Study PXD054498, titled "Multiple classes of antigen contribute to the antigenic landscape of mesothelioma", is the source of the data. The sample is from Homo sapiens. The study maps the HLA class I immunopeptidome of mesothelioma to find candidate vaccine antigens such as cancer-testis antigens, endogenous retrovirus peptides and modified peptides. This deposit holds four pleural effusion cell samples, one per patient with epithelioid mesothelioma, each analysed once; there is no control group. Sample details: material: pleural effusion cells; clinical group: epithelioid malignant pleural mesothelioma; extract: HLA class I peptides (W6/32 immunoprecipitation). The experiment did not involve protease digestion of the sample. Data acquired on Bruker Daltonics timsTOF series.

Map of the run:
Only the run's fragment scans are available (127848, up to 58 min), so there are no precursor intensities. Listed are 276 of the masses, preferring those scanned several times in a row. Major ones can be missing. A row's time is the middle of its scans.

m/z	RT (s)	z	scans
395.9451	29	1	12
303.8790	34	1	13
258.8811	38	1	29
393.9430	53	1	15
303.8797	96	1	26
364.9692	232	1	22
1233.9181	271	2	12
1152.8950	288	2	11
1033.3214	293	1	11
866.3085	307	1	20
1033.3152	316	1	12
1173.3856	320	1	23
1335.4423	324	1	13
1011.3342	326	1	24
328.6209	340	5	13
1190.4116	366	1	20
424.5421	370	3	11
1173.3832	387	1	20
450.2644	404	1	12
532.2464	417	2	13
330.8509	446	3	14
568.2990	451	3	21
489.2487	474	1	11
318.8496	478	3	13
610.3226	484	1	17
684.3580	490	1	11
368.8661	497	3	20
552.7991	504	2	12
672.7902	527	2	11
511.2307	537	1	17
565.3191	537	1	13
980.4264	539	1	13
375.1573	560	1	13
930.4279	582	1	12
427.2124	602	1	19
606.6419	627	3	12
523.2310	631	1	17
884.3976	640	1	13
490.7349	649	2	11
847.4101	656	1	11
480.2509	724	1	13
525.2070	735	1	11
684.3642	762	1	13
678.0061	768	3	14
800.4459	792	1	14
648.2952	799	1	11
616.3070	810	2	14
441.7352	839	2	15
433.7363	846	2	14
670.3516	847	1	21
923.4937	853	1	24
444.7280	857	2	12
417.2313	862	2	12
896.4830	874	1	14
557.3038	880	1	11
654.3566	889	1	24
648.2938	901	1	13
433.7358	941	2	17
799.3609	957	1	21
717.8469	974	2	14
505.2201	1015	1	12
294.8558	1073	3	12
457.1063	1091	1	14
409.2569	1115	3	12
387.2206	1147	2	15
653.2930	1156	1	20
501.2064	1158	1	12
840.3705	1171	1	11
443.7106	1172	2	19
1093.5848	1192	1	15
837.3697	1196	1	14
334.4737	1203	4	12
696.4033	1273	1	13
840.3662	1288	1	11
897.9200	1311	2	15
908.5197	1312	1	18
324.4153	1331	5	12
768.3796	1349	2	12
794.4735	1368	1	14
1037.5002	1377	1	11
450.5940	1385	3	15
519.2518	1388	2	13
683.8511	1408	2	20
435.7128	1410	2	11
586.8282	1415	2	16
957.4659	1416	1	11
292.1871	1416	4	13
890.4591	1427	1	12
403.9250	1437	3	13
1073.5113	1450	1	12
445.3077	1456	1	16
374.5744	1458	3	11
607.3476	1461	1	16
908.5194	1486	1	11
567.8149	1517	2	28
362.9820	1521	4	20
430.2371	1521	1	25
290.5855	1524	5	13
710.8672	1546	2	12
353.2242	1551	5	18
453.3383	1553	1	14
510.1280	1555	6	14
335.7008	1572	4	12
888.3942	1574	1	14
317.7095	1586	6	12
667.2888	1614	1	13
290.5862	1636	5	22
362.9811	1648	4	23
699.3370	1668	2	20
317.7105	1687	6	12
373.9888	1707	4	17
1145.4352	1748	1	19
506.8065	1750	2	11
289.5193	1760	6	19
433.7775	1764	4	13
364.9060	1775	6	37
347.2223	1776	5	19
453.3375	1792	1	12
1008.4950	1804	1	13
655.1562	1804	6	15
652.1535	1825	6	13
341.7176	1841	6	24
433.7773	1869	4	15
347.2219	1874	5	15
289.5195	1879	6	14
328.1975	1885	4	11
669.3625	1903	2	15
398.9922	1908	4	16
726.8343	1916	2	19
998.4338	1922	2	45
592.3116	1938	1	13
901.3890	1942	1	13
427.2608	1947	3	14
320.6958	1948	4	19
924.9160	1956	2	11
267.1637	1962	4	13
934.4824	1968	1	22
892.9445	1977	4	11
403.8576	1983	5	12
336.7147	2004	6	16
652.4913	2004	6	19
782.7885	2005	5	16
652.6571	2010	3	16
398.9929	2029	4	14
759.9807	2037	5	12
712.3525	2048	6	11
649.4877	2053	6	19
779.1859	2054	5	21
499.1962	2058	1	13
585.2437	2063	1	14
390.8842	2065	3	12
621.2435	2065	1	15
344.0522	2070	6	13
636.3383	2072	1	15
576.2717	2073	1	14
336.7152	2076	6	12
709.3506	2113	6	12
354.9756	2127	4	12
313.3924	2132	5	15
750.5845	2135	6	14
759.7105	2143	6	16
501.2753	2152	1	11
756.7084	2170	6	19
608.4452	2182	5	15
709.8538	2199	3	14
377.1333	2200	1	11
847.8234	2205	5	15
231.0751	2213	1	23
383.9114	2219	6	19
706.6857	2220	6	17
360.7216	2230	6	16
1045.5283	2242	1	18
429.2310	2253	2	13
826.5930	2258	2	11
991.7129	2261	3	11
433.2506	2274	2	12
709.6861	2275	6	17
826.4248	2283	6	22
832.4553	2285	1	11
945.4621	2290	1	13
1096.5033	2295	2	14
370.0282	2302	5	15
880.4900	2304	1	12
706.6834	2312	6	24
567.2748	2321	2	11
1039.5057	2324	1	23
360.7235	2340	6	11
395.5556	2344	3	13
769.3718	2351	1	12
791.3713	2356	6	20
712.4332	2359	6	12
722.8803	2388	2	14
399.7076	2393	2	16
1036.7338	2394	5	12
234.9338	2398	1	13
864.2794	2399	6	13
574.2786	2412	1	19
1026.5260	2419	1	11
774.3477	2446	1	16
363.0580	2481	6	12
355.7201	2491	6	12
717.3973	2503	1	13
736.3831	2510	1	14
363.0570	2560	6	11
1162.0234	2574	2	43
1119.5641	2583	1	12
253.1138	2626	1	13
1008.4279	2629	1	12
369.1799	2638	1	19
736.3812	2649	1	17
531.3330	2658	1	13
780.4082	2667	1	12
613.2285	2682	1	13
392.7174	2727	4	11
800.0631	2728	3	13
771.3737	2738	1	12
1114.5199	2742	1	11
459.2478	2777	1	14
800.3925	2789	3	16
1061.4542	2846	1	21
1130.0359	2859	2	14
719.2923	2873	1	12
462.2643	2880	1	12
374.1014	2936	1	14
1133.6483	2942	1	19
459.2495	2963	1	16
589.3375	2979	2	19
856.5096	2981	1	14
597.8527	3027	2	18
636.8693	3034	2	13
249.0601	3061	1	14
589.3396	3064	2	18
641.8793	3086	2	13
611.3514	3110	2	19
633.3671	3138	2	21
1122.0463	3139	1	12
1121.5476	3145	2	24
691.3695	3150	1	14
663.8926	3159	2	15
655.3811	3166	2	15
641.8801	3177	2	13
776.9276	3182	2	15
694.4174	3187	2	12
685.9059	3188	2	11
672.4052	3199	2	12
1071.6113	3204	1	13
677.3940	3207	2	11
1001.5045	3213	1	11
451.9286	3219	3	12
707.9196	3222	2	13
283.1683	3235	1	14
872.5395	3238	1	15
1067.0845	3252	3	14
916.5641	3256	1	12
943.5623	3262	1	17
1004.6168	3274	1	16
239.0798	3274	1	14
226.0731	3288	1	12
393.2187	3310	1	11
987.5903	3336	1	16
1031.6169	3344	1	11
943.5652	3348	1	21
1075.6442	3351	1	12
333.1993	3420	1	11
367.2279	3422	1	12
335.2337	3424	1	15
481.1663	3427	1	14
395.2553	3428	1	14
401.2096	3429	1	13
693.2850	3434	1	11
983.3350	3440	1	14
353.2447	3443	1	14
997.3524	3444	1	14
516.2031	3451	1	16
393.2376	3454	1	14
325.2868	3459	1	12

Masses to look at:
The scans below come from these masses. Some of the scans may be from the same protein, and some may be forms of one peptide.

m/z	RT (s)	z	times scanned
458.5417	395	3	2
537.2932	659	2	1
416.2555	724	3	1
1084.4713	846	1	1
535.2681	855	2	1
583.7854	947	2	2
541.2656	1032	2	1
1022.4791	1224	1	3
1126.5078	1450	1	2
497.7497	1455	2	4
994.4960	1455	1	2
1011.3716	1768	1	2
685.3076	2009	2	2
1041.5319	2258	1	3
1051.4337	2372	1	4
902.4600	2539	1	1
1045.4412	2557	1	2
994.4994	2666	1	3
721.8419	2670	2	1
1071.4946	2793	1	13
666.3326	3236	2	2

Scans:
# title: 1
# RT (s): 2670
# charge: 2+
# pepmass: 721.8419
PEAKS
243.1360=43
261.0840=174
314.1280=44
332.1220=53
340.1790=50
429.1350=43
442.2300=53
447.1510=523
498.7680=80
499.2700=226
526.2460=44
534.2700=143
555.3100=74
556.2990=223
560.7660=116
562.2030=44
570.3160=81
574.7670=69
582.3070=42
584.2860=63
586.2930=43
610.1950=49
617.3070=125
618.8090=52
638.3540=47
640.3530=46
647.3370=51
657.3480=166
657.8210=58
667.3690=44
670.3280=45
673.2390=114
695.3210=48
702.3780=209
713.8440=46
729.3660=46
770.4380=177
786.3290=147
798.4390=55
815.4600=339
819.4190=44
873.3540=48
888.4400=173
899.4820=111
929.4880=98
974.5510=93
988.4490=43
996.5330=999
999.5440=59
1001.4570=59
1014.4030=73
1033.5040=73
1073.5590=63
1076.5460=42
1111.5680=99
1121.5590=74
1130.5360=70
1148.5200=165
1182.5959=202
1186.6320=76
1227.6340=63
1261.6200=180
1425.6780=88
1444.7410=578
Peptide matches:
1. MEADPELSKFLY (prob. 99%)
Source protein: U5 small nuclear ribonucleoprotein 200 kDa helicase (SNRNP200, O75643)
Explained peaks:
m/z 442.2300: y3 +FLY
m/z 570.3160: y4 +K
m/z 657.3480: y5 +S
m/z 770.4380: y6 +L
m/z 899.4820: y7 +E
m/z 996.5330: y8 +P
m/z 498.7680: y8²⁺
m/z 1111.5680: y9 +D
m/z 556.2990: y9²⁺
m/z 1182.5959: y10 +A
m/z 261.0840: b2 +ME
m/z 332.1220: b3 +A
m/z 447.1510: b4 +D
m/z 673.2390: b6 +PE
m/z 786.3290: b7 +L
m/z 873.3540: b8 +S
m/z 1001.4570: b9 +K
m/z 1148.5200: b10 +F
m/z 574.7670: b10²⁺
m/z 1261.6200: b11 +L
m/z 429.1350: b4-H2O
m/z 1130.5360: b10-H2O
m/z 243.1360: int EL
m/z 340.1790: int PEL
m/z 555.3100: int PELSK
m/z 702.3780: int PELSKF

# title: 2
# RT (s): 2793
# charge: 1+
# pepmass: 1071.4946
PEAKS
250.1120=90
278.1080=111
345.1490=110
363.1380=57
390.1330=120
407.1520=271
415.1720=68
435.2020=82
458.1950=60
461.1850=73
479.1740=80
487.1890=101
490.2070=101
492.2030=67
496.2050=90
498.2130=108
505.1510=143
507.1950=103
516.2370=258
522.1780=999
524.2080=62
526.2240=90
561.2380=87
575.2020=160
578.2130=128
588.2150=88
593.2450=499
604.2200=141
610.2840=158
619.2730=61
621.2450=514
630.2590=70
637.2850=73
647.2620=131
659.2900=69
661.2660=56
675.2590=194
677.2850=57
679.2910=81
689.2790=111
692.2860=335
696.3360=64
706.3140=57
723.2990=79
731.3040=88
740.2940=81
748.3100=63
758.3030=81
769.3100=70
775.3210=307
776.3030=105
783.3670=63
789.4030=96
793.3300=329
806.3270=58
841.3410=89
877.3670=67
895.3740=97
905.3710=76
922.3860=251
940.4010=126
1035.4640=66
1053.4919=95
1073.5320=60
Peptide matches:
1. NYEDVATFL (prob. 99%)
Source protein: U5 small nuclear ribonucleoprotein 200 kDa helicase (SNRNP200, O75643)
Explained peaks:
m/z 278.1080: b2 +NY
m/z 407.1520: b3 +E
m/z 522.1780: b4 +D
m/z 621.2450: b5 +V
m/z 692.2860: b6 +A
m/z 793.3300: b7 +T
m/z 940.4010: b8 +F
m/z 505.1510: b4-NH3
m/z 604.2200: b5-NH3
m/z 675.2590: b6-NH3
m/z 775.3210: b7-H2O
m/z 776.3030: b7-NH3
m/z 922.3860: b8-H2O
m/z 250.1120: a2
m/z 593.2450: a5
m/z 415.1720: int EDVA

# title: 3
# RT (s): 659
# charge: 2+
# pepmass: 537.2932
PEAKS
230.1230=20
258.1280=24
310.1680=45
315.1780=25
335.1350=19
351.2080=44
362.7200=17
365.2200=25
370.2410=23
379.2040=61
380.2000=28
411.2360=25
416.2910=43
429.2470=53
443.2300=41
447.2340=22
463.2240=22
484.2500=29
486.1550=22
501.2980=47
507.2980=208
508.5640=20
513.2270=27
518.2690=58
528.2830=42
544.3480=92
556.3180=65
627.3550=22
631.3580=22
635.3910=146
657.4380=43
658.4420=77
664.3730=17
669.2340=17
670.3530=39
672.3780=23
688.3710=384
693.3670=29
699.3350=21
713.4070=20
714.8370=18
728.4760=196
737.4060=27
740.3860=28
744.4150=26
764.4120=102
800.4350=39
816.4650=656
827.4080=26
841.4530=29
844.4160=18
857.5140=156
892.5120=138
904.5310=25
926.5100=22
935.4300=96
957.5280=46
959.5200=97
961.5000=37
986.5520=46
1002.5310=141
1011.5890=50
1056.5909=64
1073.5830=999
Peptide matches:
1. AWKGIAHKY (prob. 99%)
Source protein: Inositol 1,4,5-trisphosphate receptor-interacting protein (ITPRIP, Q8IWB1)
Explained peaks:
m/z 310.1680: y2 +KY
m/z 447.2340: y3 +H
m/z 518.2690: y4 +A
m/z 631.3580: y5 +I
m/z 688.3710: y6 +G
m/z 816.4650: y7 +K
m/z 1002.5310: y8 +W
m/z 258.1280: b2 +AW
m/z 443.2300: b4 +KG
m/z 556.3180: b5 +I
m/z 627.3550: b6 +A
m/z 764.4120: b7 +H
m/z 892.5120: b8 +K
m/z 230.1230: a2
m/z 528.2830: p-H2O²⁺
m/z 1073.5830: p
m/z 370.2410: int KGIA
m/z 379.2040: int GIAH

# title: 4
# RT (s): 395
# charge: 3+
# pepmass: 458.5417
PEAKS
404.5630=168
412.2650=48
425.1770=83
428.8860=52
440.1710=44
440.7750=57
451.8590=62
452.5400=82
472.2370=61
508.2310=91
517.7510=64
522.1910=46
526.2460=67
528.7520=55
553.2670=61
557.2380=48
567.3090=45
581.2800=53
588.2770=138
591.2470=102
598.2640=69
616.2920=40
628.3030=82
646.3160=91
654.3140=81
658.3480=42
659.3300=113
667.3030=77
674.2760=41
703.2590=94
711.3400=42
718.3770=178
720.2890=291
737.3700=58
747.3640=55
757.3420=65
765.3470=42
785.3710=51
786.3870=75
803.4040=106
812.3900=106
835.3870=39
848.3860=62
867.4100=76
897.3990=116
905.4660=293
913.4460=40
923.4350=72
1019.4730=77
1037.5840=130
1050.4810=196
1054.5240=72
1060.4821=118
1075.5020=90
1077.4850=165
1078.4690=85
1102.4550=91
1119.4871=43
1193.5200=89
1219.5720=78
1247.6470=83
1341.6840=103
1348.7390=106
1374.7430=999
Peptide matches:
1. HTWTKESAHNY (prob. 99%)
Source protein: Zinc finger ZZ-type and EF-hand domain-containing protein 1 (ZZEF1, O43149)
Explained peaks:
m/z 591.2470: y5
m/z 720.2890: y6 +E
m/z 848.3860: y7 +K
m/z 425.1770: b3 +HTW
m/z 526.2460: b4 +T
m/z 654.3140: b5 +K
m/z 1078.4690: b9
m/z 703.2590: y6-NH3
m/z 1219.5720: y10-NH3
m/z 508.2310: b4-H2O
m/z 765.3470: b6-H2O
m/z 923.4350: b8-H2O
m/z 1060.4821: b9-H2O
m/z 588.2770: b10-NH3²⁺
m/z 452.5400: p-H2O³⁺

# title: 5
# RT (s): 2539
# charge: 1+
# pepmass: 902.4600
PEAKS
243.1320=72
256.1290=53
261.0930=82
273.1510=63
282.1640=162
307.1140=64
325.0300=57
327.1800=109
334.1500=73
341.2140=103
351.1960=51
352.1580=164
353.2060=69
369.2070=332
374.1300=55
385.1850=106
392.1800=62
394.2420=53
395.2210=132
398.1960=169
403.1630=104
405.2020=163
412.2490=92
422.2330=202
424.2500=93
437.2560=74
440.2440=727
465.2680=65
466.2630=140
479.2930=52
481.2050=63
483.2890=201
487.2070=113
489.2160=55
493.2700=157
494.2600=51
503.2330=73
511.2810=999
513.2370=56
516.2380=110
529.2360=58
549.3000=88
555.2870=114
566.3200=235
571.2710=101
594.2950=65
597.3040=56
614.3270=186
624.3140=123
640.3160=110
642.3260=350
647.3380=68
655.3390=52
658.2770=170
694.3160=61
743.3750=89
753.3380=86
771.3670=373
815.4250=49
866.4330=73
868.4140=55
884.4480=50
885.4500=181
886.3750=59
Peptide matches:
1. SPALAAMEL (prob. 99%)
Source protein: U5 small nuclear ribonucleoprotein 200 kDa helicase (SNRNP200, O75643)
Explained peaks:
m/z 392.1800: y3 +MEL
m/z 647.3380: y6 +LAA
m/z 815.4250: y8 +PA
m/z 256.1290: b3 +SPA
m/z 369.2070: b4 +L
m/z 440.2440: b5 +A
m/z 511.2810: b6 +A
m/z 642.3260: b7 +M
m/z 771.3670: b8 +E
m/z 243.1320: y2-H2O
m/z 516.2380: y5-H2O
m/z 351.1960: b4-H2O
m/z 422.2330: b5-H2O
m/z 493.2700: b6-H2O
m/z 624.3140: b7-H2O
m/z 753.3380: b8-H2O
m/z 341.2140: a4
m/z 412.2490: a5
m/z 483.2890: a6
m/z 614.3270: a7
m/z 743.3750: a8
m/z 884.4480: p-H2O
m/z 885.4500: p-NH3
m/z 403.1630: int AAME
m/z 424.2500: int PALAA
m/z 555.2870: int PALAAM

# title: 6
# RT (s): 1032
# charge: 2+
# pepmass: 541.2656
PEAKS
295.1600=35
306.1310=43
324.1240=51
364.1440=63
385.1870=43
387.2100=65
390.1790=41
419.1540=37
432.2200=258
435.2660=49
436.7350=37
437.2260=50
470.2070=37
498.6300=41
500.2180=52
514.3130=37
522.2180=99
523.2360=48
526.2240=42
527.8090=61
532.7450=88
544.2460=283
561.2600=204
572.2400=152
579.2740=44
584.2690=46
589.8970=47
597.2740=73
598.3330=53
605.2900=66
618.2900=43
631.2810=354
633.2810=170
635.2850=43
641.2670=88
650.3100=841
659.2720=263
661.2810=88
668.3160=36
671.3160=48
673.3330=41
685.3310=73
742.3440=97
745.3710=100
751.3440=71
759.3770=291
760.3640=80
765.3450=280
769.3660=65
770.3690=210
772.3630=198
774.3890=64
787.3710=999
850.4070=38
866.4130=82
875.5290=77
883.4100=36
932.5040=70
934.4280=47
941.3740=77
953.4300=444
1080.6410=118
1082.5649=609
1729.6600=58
Peptide matches:
1. KSTFDAHIY (prob. 99%)
Source protein: Protein kinase C delta type (PRKCD, Q05655)
Explained peaks:
m/z 295.1600: y2 +IY
m/z 432.2200: y3 +H
m/z 618.2900: y5 +DA
m/z 765.3450: y6 +F
m/z 866.4130: y7 +T
m/z 953.4300: y8 +S
m/z 579.2740: b5
m/z 650.3100: b6 +A
m/z 787.3710: b7 +H
m/z 561.2600: b5-H2O
m/z 633.2810: b6-NH3
m/z 769.3660: b7-H2O
m/z 385.1870: b7-H2O²⁺
m/z 883.4100: b8-NH3
m/z 759.3770: a7
m/z 532.7450: p-NH3²⁺
m/z 324.1240: int DAH
m/z 364.1440: int TFD

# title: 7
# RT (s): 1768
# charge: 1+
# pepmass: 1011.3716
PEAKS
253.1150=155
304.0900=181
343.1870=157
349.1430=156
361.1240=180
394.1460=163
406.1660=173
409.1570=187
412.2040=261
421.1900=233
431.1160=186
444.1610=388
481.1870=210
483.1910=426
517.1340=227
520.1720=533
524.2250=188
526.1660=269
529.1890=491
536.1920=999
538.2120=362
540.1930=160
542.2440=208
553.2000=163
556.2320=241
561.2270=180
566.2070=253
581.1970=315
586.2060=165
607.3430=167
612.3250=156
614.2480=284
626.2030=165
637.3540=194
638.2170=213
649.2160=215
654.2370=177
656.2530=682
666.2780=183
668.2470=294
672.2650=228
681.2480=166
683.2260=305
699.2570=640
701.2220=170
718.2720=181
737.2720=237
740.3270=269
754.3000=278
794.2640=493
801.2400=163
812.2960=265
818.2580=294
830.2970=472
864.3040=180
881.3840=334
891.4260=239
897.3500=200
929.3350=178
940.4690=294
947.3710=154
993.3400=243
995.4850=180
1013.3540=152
Peptide matches:
1. YFGDTDMY (prob. 98%)
Source protein: DnaJ homolog subfamily B member 12 (DNAJB12, Q9NXW2)
Explained peaks:
m/z 529.1890: y4
m/z 701.2220: y6 +GD
m/z 483.1910: b4
m/z 699.2570: b6 +TD
m/z 830.2970: b7 +M
m/z 626.2030: y5-H2O
m/z 683.2260: y6-H2O
m/z 566.2070: b5-H2O
m/z 681.2480: b6-H2O
m/z 812.2960: b7-H2O
m/z 993.3400: p-H2O

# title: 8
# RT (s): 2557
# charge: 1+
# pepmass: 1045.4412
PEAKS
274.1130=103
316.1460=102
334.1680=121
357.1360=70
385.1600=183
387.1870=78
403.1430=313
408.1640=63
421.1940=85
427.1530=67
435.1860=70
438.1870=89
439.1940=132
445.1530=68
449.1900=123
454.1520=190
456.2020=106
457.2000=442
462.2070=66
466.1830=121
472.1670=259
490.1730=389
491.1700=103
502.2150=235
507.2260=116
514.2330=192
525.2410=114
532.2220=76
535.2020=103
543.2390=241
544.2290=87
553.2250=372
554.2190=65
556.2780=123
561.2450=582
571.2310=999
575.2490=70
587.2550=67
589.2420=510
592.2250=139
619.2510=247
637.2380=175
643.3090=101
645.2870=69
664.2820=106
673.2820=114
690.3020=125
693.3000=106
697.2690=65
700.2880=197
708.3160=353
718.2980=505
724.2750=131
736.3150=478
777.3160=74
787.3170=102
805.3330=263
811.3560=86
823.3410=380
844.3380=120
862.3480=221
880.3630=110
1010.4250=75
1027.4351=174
Peptide matches:
1. SEADSVFSGF (prob. 99%)
Source protein: Complement C1q subcomponent subunit A (C1QA, P02745)
Explained peaks:
m/z 457.2000: y4
m/z 556.2780: y5 +V
m/z 643.3090: y6 +S
m/z 403.1430: b4
m/z 490.1730: b5 +S
m/z 589.2420: b6 +V
m/z 736.3150: b7 +F
m/z 823.3410: b8 +S
m/z 880.3630: b9 +G
m/z 439.1940: y4-H2O
m/z 811.3560: y8-H2O
m/z 472.1670: b5-H2O
m/z 571.2310: b6-H2O
m/z 718.2980: b7-H2O
m/z 805.3330: b8-H2O
m/z 862.3480: b9-H2O
m/z 561.2450: a6
m/z 708.3160: a7
m/z 1027.4351: p-H2O
m/z 334.1680: int SVF
m/z 491.1700: b5 13C

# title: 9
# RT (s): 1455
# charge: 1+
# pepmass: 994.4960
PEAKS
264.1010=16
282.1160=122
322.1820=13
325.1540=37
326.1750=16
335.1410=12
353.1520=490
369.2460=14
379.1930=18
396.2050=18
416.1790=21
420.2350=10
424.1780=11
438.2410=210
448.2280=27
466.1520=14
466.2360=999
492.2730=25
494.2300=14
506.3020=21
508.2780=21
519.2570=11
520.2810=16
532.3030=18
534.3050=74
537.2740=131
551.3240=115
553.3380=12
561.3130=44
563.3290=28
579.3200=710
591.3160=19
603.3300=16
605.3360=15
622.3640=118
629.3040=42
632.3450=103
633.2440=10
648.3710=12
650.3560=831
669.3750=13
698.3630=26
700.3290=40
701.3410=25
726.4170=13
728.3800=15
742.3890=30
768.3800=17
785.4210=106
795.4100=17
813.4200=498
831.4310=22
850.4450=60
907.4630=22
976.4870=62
Peptide matches:
1. SGHAIIAYY (prob. 99%)
Source protein: ATP-dependent zinc metalloprotease YME1L1 (YME1L1, Q96TA2)
Explained peaks:
m/z 416.1790: y3 +AYY
m/z 850.4450: y7
m/z 907.4630: y8 +G
m/z 282.1160: b3 +SGH
m/z 353.1520: b4 +A
m/z 466.2360: b5 +I
m/z 579.3200: b6 +I
m/z 650.3560: b7 +A
m/z 813.4200: b8 +Y
m/z 335.1410: b4-H2O
m/z 448.2280: b5-H2O
m/z 561.3130: b6-H2O
m/z 632.3450: b7-H2O
m/z 795.4100: b8-H2O
m/z 325.1540: a4
m/z 438.2410: a5
m/z 551.3240: a6
m/z 622.3640: a7
m/z 785.4210: a8
m/z 976.4870: p-H2O
m/z 322.1820: int HAI
m/z 369.2460: int AIIA

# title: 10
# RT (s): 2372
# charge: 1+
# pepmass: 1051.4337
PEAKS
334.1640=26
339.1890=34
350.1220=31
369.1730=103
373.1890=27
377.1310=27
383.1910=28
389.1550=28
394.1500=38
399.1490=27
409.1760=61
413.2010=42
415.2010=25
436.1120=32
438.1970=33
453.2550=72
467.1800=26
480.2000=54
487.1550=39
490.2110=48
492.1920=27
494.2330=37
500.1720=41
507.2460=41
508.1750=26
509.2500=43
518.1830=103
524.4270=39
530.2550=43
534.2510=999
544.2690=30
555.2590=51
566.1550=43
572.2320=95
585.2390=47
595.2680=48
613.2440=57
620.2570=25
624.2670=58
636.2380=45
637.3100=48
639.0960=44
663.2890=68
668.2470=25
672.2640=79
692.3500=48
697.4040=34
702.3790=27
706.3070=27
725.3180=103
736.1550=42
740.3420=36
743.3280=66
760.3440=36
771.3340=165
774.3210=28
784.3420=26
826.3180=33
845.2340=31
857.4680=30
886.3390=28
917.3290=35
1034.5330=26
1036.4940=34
Peptide matches:
1. SWDEPGVDF (prob. 99%)
Source protein: Phosphatidylinositol 4-phosphate 3-kinase C2 domain-containing subunit beta (PIK3C2B, O00750)
Explained peaks:
m/z 534.2510: y5
m/z 663.2890: y6 +E
m/z 389.1550: b3 +SWD
m/z 518.1830: b4 +E
m/z 672.2640: b6 +PG
m/z 771.3340: b7 +V
m/z 886.3390: b8 +D
m/z 760.3440: y7-H2O
m/z 500.1720: b4-H2O
m/z 743.3280: a7
m/z 369.1730: int PGVD
m/z 383.1910: int EPGV
m/z 399.1490: int DEPG

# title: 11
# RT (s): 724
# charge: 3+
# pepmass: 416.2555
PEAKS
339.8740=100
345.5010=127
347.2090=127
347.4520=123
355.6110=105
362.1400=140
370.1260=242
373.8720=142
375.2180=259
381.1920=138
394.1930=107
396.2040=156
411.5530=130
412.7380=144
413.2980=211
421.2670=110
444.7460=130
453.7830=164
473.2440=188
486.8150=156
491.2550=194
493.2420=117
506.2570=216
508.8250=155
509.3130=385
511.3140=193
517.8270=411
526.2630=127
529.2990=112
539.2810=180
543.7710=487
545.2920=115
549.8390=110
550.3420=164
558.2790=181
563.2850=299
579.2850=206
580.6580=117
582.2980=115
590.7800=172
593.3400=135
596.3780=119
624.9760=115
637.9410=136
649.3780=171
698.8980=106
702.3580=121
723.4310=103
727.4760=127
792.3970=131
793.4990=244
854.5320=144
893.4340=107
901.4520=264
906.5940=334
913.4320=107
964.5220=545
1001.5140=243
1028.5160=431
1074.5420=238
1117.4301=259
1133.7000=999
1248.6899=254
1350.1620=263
Peptide matches:
1. [+42.0106]-AVQISKKRKF (prob. 90%)
Source protein: Small ribosomal subunit protein uS3 (RPS3, P23396)
Explained peaks:
m/z 793.4990: y6
m/z 906.5940: y7 +I
m/z 453.7830: y7²⁺
m/z 517.8270: y8²⁺ +Q
m/z 1133.7000: y9 +V
m/z 508.8250: y8-H2O²⁺
m/z 509.3130: y8-NH3²⁺
m/z 413.2980: int KKR

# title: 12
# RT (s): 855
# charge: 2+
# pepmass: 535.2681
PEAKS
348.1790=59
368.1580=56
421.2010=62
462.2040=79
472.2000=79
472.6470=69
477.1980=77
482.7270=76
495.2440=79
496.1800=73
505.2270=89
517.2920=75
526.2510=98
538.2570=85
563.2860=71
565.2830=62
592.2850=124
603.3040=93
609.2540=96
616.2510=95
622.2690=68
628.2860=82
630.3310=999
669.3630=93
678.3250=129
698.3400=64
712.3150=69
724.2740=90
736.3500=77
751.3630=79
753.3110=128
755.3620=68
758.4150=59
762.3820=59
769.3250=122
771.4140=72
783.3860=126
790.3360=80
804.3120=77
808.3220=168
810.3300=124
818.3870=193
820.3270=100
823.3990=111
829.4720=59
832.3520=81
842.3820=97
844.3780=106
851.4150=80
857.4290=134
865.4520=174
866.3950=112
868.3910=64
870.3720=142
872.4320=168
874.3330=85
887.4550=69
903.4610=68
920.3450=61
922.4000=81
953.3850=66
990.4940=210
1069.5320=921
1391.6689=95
Peptide matches:
1. [-17.0265]-QEAKPRATW (prob. 85%)
Source protein: Receptor-transporting protein 4 (RTP4, Q96DX8)
Explained peaks:
m/z 630.3310: y5
m/z 758.4150: y6 +K
m/z 829.4720: y7 +A
m/z 865.4520: b8
m/z 526.2510: p-H2O²⁺
m/z 1069.5320: p

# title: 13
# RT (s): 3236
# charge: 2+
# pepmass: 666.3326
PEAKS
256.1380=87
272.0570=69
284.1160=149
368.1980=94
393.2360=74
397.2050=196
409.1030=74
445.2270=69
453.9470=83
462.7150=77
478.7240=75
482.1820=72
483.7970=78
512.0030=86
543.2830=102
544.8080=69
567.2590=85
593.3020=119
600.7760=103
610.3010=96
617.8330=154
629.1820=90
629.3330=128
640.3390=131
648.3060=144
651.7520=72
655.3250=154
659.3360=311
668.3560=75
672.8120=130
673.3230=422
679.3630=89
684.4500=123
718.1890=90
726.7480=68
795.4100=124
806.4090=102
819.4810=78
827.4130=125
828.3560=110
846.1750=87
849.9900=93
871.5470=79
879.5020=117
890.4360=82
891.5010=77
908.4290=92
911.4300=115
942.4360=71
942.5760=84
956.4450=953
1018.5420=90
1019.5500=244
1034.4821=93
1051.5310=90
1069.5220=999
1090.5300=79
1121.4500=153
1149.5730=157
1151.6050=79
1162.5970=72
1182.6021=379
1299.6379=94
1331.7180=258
Peptide matches:
1. KYFSFPGELLM (prob. 99%)
Source protein: Excitatory amino acid transporter 4 (SLC1A6, P48664) (or a close relative)
Explained peaks:
m/z 659.3360: y6
m/z 806.4090: y7 +F
m/z 673.3230: b5
m/z 827.4130: b7 +PG
m/z 956.4450: b8 +E
m/z 478.7240: b8²⁺
m/z 1069.5220: b9 +L
m/z 1182.6021: b10 +L
m/z 655.3250: b5-H2O
m/z 1051.5310: b9-H2O
m/z 284.1160: int PGE
m/z 397.2050: int PGEL

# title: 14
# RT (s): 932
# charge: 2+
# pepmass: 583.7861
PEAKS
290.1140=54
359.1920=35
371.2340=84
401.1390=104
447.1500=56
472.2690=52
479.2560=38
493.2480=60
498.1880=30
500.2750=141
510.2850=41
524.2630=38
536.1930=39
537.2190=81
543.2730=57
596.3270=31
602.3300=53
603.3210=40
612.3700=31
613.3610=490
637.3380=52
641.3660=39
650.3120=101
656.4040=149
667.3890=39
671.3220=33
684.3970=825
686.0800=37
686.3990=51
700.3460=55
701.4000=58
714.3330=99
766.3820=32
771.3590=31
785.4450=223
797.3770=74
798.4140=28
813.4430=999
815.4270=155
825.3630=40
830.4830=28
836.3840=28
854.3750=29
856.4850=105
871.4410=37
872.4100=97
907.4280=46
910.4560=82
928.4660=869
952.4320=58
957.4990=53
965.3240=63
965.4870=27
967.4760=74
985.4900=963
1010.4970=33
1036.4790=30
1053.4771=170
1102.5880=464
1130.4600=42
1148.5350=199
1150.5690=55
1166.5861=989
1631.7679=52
Peptide matches:
1. LTRELAEDGY (prob. 99%)
Source protein: Small ribosomal subunit protein uS3 (RPS3, P23396)
Explained peaks:
m/z 952.4320: y8
m/z 1053.4771: y9 +T
m/z 371.2340: b3 +LTR
m/z 500.2750: b4 +E
m/z 613.3610: b5 +L
m/z 684.3970: b6 +A
m/z 813.4430: b7 +E
m/z 928.4660: b8 +D
m/z 985.4900: b9 +G
m/z 493.2480: b9²⁺
m/z 536.1930: y5-H2O
m/z 596.3270: b5-NH3
m/z 910.4560: b8-H2O
m/z 967.4760: b9-H2O
m/z 656.4040: a6
m/z 785.4450: a7
m/z 957.4990: a9

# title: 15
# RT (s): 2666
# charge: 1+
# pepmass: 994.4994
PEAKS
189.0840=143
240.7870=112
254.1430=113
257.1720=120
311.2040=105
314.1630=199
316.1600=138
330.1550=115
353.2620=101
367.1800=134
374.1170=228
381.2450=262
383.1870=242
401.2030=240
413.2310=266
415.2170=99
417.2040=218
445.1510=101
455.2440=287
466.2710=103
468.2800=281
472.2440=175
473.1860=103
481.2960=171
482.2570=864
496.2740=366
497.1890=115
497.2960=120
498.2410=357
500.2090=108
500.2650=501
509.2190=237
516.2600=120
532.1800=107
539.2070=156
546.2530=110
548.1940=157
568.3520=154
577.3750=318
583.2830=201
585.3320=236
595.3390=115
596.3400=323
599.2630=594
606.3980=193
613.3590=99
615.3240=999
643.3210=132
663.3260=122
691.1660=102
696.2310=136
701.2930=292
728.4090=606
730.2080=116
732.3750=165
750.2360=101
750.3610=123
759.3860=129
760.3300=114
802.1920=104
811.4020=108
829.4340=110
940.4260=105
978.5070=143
Peptide matches:
1. AEIVSIDTF (prob. 95%)
Source protein: KICSTOR complex protein kaptin (KPTN, Q9Y664)
Explained peaks:
m/z 314.1630: b3 +AEI
m/z 413.2310: b4 +V
m/z 500.2650: b5 +S
m/z 613.3590: b6 +I
m/z 728.4090: b7 +D
m/z 829.4340: b8 +T
m/z 663.3260: y6-H2O
m/z 482.2570: b5-H2O
m/z 595.3390: b6-H2O
m/z 811.4020: b8-H2O
m/z 415.2170: int VSID

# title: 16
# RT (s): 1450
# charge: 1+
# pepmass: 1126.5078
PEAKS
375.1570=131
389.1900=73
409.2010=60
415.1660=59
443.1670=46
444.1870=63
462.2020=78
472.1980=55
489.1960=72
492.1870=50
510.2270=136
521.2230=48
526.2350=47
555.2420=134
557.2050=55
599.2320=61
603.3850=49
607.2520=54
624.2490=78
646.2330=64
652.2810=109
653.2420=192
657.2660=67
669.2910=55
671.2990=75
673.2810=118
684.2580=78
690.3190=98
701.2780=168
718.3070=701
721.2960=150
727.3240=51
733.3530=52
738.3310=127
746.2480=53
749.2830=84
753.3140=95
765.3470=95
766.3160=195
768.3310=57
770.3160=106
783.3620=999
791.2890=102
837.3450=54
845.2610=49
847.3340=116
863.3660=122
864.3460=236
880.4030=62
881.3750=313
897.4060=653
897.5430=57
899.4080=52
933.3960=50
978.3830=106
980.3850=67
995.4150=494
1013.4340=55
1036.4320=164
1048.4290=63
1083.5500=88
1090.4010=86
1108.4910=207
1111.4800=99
Peptide matches:
1. TQNPNYYNL (prob. 99%)
Source protein: U5 small nuclear ribonucleoprotein 200 kDa helicase (SNRNP200, O75643)
Explained peaks:
m/z 409.2010: y3 +YNL
m/z 783.3620: y6 +PNY
m/z 897.4060: y7 +N
m/z 555.2420: b5
m/z 718.3070: b6 +Y
m/z 881.3750: b7 +Y
m/z 995.4150: b8 +N
m/z 669.2910: y5-NH3
m/z 701.2780: b6-NH3
m/z 863.3660: b7-H2O
m/z 864.3460: b7-NH3
m/z 978.3830: b8-NH3
m/z 690.3190: a6
m/z 1108.4910: p-H2O

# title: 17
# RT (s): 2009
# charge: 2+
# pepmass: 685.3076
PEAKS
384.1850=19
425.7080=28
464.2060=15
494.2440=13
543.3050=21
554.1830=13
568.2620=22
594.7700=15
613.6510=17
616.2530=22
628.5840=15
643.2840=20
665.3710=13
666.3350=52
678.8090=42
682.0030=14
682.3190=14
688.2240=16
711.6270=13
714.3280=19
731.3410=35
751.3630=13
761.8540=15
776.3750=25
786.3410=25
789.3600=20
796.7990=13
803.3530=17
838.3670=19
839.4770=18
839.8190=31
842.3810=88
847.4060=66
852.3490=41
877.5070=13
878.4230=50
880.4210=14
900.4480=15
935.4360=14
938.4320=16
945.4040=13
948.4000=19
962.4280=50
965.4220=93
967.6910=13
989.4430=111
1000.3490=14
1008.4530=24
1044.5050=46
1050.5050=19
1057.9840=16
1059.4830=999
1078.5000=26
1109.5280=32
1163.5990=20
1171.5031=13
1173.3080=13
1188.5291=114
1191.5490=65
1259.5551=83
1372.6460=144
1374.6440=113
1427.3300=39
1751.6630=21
Peptide matches:
1. NPVEEIFTEEY (prob. 85%)
Source protein: Collagen alpha-1(XI) chain (COL11A1, P12107)
Explained peaks:
m/z 682.3190: b6
m/z 1059.4830: b9 +FTE
m/z 1188.5291: b10 +E
m/z 1171.5031: b10-NH3

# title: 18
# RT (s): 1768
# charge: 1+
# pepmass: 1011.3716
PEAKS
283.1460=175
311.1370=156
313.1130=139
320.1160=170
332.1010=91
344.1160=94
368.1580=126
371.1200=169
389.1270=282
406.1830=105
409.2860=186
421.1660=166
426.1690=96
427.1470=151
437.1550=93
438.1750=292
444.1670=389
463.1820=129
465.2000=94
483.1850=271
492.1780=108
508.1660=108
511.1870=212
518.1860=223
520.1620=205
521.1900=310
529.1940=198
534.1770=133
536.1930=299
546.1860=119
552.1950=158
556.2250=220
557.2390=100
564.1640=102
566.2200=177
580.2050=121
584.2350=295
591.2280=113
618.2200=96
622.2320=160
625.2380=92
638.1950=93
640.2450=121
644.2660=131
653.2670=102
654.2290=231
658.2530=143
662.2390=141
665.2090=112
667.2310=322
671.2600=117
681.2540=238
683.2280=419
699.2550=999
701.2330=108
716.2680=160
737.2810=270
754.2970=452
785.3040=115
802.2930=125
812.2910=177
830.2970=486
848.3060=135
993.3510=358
The same precursor as scan 7 and at about the same time. The peaks in common include scan 7's b4, b6, b7, y4 and y6.
Peptide matches:
1. YFGDTDMY (prob. 99%)
Source protein: DnaJ homolog subfamily B member 12 (DNAJB12, Q9NXW2)
Explained peaks:
m/z 529.1940: y4
m/z 701.2330: y6 +GD
m/z 848.3060: y7 +F
m/z 311.1370: b2 +YF
m/z 368.1580: b3 +G
m/z 483.1850: b4 +D
m/z 584.2350: b5 +T
m/z 699.2550: b6 +D
m/z 830.2970: b7 +M
m/z 511.1870: y4-H2O
m/z 683.2280: y6-H2O
m/z 566.2200: b5-H2O
m/z 681.2540: b6-H2O
m/z 812.2910: b7-H2O
m/z 283.1460: a2
m/z 671.2600: a6
m/z 802.2930: a7
m/z 993.3510: p-H2O
m/z 332.1010: int DTD
m/z 389.1270: int GDTD
m/z 421.1660: int FGDT

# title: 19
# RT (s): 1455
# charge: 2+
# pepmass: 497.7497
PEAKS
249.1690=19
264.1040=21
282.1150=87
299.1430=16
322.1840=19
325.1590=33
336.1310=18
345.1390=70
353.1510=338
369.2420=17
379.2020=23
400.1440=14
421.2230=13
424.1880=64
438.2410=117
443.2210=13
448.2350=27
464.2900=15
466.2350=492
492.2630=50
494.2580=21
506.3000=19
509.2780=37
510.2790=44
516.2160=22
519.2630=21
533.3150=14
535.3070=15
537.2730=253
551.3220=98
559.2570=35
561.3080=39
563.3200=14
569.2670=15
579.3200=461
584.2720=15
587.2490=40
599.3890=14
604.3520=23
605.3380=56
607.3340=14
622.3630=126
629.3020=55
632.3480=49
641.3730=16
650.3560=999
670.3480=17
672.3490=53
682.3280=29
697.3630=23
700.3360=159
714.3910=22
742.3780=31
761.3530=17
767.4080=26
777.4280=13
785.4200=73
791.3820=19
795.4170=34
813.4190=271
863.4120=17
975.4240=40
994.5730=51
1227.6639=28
Same neutral mass as scan 9, at another charge and at about the same time. Shared peaks include that scan's b3, b4, b5, b6, b7 and b8.
Peptide matches:
1. SGHAIIAYY (prob. 99%)
Source protein: ATP-dependent zinc metalloprotease YME1L1 (YME1L1, Q96TA2)
Explained peaks:
m/z 345.1390: y2 +YY
m/z 282.1150: b3 +SGH
m/z 353.1510: b4 +A
m/z 466.2350: b5 +I
m/z 579.3200: b6 +I
m/z 650.3560: b7 +A
m/z 813.4190: b8 +Y
m/z 264.1040: b3-H2O
m/z 448.2350: b5-H2O
m/z 561.3080: b6-H2O
m/z 632.3480: b7-H2O
m/z 795.4170: b8-H2O
m/z 325.1590: a4
m/z 438.2410: a5
m/z 551.3220: a6
m/z 622.3630: a7
m/z 785.4200: a8
m/z 322.1840: int HAI
m/z 369.2420: int AIIA
m/z 379.2020: int GHAI

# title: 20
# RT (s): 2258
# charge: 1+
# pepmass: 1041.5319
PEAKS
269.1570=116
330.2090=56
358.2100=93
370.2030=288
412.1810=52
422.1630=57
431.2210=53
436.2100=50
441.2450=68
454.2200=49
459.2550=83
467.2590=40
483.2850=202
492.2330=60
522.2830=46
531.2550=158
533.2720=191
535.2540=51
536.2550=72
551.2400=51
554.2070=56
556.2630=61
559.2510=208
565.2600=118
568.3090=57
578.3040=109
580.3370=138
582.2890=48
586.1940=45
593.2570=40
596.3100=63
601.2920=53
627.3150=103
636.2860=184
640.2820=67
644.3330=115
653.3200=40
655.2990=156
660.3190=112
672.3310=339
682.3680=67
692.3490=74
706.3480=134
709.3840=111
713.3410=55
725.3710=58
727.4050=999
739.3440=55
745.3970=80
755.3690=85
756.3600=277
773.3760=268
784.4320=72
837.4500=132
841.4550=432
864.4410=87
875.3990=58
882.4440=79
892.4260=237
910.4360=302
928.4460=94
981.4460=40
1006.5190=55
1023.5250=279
Peptide matches:
1. AENPFLTHL (prob. 99%)
Source protein: Protein kinase C delta type (PRKCD, Q05655)
Explained peaks:
m/z 269.1570: y2 +HL
m/z 370.2030: y3 +T
m/z 483.2850: y4 +L
m/z 727.4050: y6 +PF
m/z 841.4550: y7 +N
m/z 412.1810: b4
m/z 559.2510: b5 +F
m/z 672.3310: b6 +L
m/z 773.3760: b7 +T
m/z 910.4360: b8 +H
m/z 709.3840: y6-H2O
m/z 655.2990: b6-NH3
m/z 755.3690: b7-H2O
m/z 756.3600: b7-NH3
m/z 892.4260: b8-H2O
m/z 531.2550: a5
m/z 644.3330: a6
m/z 882.4440: a8
m/z 1023.5250: p-H2O
m/z 358.2100: int PFL
m/z 459.2550: int PFLT
m/z 596.3100: int PFLTH

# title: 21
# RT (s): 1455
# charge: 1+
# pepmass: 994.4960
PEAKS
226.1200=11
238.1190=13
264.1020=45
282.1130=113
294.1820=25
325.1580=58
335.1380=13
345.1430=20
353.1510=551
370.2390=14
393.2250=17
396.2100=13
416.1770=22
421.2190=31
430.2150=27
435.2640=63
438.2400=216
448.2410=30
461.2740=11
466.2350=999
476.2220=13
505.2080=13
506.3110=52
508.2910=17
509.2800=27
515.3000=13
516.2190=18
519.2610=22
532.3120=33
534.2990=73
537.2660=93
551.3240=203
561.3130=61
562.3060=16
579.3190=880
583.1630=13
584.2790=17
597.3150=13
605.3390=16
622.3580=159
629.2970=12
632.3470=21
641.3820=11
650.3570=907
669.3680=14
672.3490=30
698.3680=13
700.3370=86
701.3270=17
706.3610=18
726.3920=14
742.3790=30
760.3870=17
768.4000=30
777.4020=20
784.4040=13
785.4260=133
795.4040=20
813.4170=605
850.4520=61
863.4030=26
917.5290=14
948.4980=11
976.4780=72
Same precursor as scan 9 and at about the same time. Recurring here: scan 9's b3, b4, b5, b6, b7, b8 and y3.
Peptide matches:
1. SGHAIIAYY (prob. 99%)
Source protein: ATP-dependent zinc metalloprotease YME1L1 (YME1L1, Q96TA2)
Explained peaks:
m/z 345.1430: y2 +YY
m/z 416.1770: y3 +A
m/z 282.1130: b3 +SGH
m/z 353.1510: b4 +A
m/z 466.2350: b5 +I
m/z 579.3190: b6 +I
m/z 650.3570: b7 +A
m/z 813.4170: b8 +Y
m/z 335.1380: b4-H2O
m/z 561.3130: b6-H2O
m/z 632.3470: b7-H2O
m/z 795.4040: b8-H2O
m/z 325.1580: a4
m/z 438.2400: a5
m/z 551.3240: a6
m/z 622.3580: a7
m/z 785.4260: a8
m/z 976.4780: p-H2O
m/z 435.2640: int HAII
m/z 461.2740: int IIAY

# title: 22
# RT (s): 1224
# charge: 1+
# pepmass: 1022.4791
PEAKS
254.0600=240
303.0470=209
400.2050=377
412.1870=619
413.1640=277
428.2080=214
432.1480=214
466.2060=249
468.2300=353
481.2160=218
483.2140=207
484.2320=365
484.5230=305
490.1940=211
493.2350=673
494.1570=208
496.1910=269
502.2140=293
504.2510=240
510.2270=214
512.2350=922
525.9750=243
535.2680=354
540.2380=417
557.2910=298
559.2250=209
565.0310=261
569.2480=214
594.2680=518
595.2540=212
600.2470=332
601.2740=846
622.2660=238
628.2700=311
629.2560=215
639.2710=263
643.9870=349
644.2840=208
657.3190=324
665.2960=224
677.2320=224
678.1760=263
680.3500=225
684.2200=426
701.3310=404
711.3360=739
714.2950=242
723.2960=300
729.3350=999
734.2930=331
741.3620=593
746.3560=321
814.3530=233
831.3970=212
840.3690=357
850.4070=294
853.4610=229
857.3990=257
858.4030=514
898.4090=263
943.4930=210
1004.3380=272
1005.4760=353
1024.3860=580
Peptide matches:
1. LTDAEAQQF (prob. 99%)
Source protein: Xylosyl- and glucuronyltransferase LARGE2 (LARGE2, Q8N3Y3)
Explained peaks:
m/z 493.2350: y4
m/z 622.2660: y5 +E
m/z 601.2740: b6
m/z 729.3350: b7 +Q
m/z 857.3990: b8 +Q
m/z 512.2350: b5-H2O
m/z 711.3360: b7-H2O
m/z 840.3690: b8-NH3
m/z 701.3310: a7

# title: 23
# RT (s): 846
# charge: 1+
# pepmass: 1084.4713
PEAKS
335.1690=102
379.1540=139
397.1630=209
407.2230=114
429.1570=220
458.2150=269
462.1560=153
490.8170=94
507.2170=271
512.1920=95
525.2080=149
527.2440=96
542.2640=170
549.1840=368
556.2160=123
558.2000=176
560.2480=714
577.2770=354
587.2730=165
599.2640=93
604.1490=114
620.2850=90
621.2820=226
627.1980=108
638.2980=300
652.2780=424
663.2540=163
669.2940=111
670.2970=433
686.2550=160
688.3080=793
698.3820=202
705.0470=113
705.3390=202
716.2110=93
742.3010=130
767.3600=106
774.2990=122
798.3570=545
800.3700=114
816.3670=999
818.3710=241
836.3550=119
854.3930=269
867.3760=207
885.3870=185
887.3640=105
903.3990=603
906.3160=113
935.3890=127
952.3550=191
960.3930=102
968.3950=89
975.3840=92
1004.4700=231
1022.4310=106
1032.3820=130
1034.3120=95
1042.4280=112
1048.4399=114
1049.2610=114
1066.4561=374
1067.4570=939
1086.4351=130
Peptide matches:
1. TESELQQSY (prob. 99%)
Source protein: Zinc finger ZZ-type and EF-hand domain-containing protein 1 (ZZEF1, O43149)
Explained peaks:
m/z 397.1630: y3 +QSY
m/z 525.2080: y4 +Q
m/z 638.2980: y5 +L
m/z 767.3600: y6 +E
m/z 854.3930: y7 +S
m/z 560.2480: b5
m/z 688.3080: b6 +Q
m/z 816.3670: b7 +Q
m/z 903.3990: b8 +S
m/z 379.1540: y3-H2O
m/z 507.2170: y4-H2O
m/z 620.2850: y5-H2O
m/z 621.2820: y5-NH3
m/z 836.3550: y7-H2O
m/z 429.1570: b4-H2O
m/z 542.2640: b5-H2O
m/z 670.2970: b6-H2O
m/z 798.3570: b7-H2O
m/z 885.3870: b8-H2O
m/z 1066.4561: p-H2O
m/z 1067.4570: p-NH3
m/z 458.2150: int SELQ

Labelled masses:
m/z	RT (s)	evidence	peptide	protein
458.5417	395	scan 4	HTWTKESAHNY	ZZEF1
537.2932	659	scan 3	AWKGIAHKY	ITPRIP
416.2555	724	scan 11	[+42.0106]-AVQISKKRKF	RPS3
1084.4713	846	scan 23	TESELQQSY	ZZEF1
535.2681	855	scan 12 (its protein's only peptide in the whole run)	[-17.0265]-QEAKPRATW	RTP4 (rests on one peptide)
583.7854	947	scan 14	LTRELAEDGY	RPS3
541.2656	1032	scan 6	KSTFDAHIY	PRKCD
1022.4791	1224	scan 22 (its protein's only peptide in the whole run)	LTDAEAQQF	LARGE2 (rests on one peptide)
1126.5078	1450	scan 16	TQNPNYYNL	SNRNP200
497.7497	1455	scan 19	SGHAIIAYY	YME1L1
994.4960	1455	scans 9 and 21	SGHAIIAYY	YME1L1
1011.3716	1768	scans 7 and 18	YFGDTDMY	DNAJB12
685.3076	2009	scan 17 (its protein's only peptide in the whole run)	NPVEEIFTEEY	COL11A1 (rests on one peptide)
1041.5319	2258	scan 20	AENPFLTHL	PRKCD
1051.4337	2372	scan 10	SWDEPGVDF	PIK3C2B
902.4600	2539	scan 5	SPALAAMEL	SNRNP200
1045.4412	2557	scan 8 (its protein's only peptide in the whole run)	SEADSVFSGF	C1QA (rests on one peptide)
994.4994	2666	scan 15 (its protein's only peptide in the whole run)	AEIVSIDTF	KPTN (rests on one peptide)
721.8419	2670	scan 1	MEADPELSKFLY	SNRNP200
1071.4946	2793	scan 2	NYEDVATFL	SNRNP200
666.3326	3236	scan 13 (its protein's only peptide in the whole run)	KYFSFPGELLM	SLC1A6 (or a close relative) (rests on one peptide)

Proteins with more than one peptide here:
- Scans 1, 2, 5 and 16: 4 peptides of U5 small nuclear ribonucleoprotein 200 kDa helicase (SNRNP200, O75643). These scans cover residues 350-361, 657-665, 1765-1773 and 1937-1945 of its 2136 residues.
- Scans 4 and 23: 2 peptides of Zinc finger ZZ-type and EF-hand domain-containing protein 1 (ZZEF1, O43149). These scans cover residues 1093-1103 and 2571-2579 of its 2961 residues.
- Scans 6 and 20: 2 peptides of Protein kinase C delta type (PRKCD, Q05655). These scans cover residues 56-64 and 405-413 of its 676 residues.
- Scans 11 and 14: 2 peptides of Small ribosomal subunit protein uS3 (RPS3, P23396). These scans cover residues 2-11 and 25-34 of its 243 residues.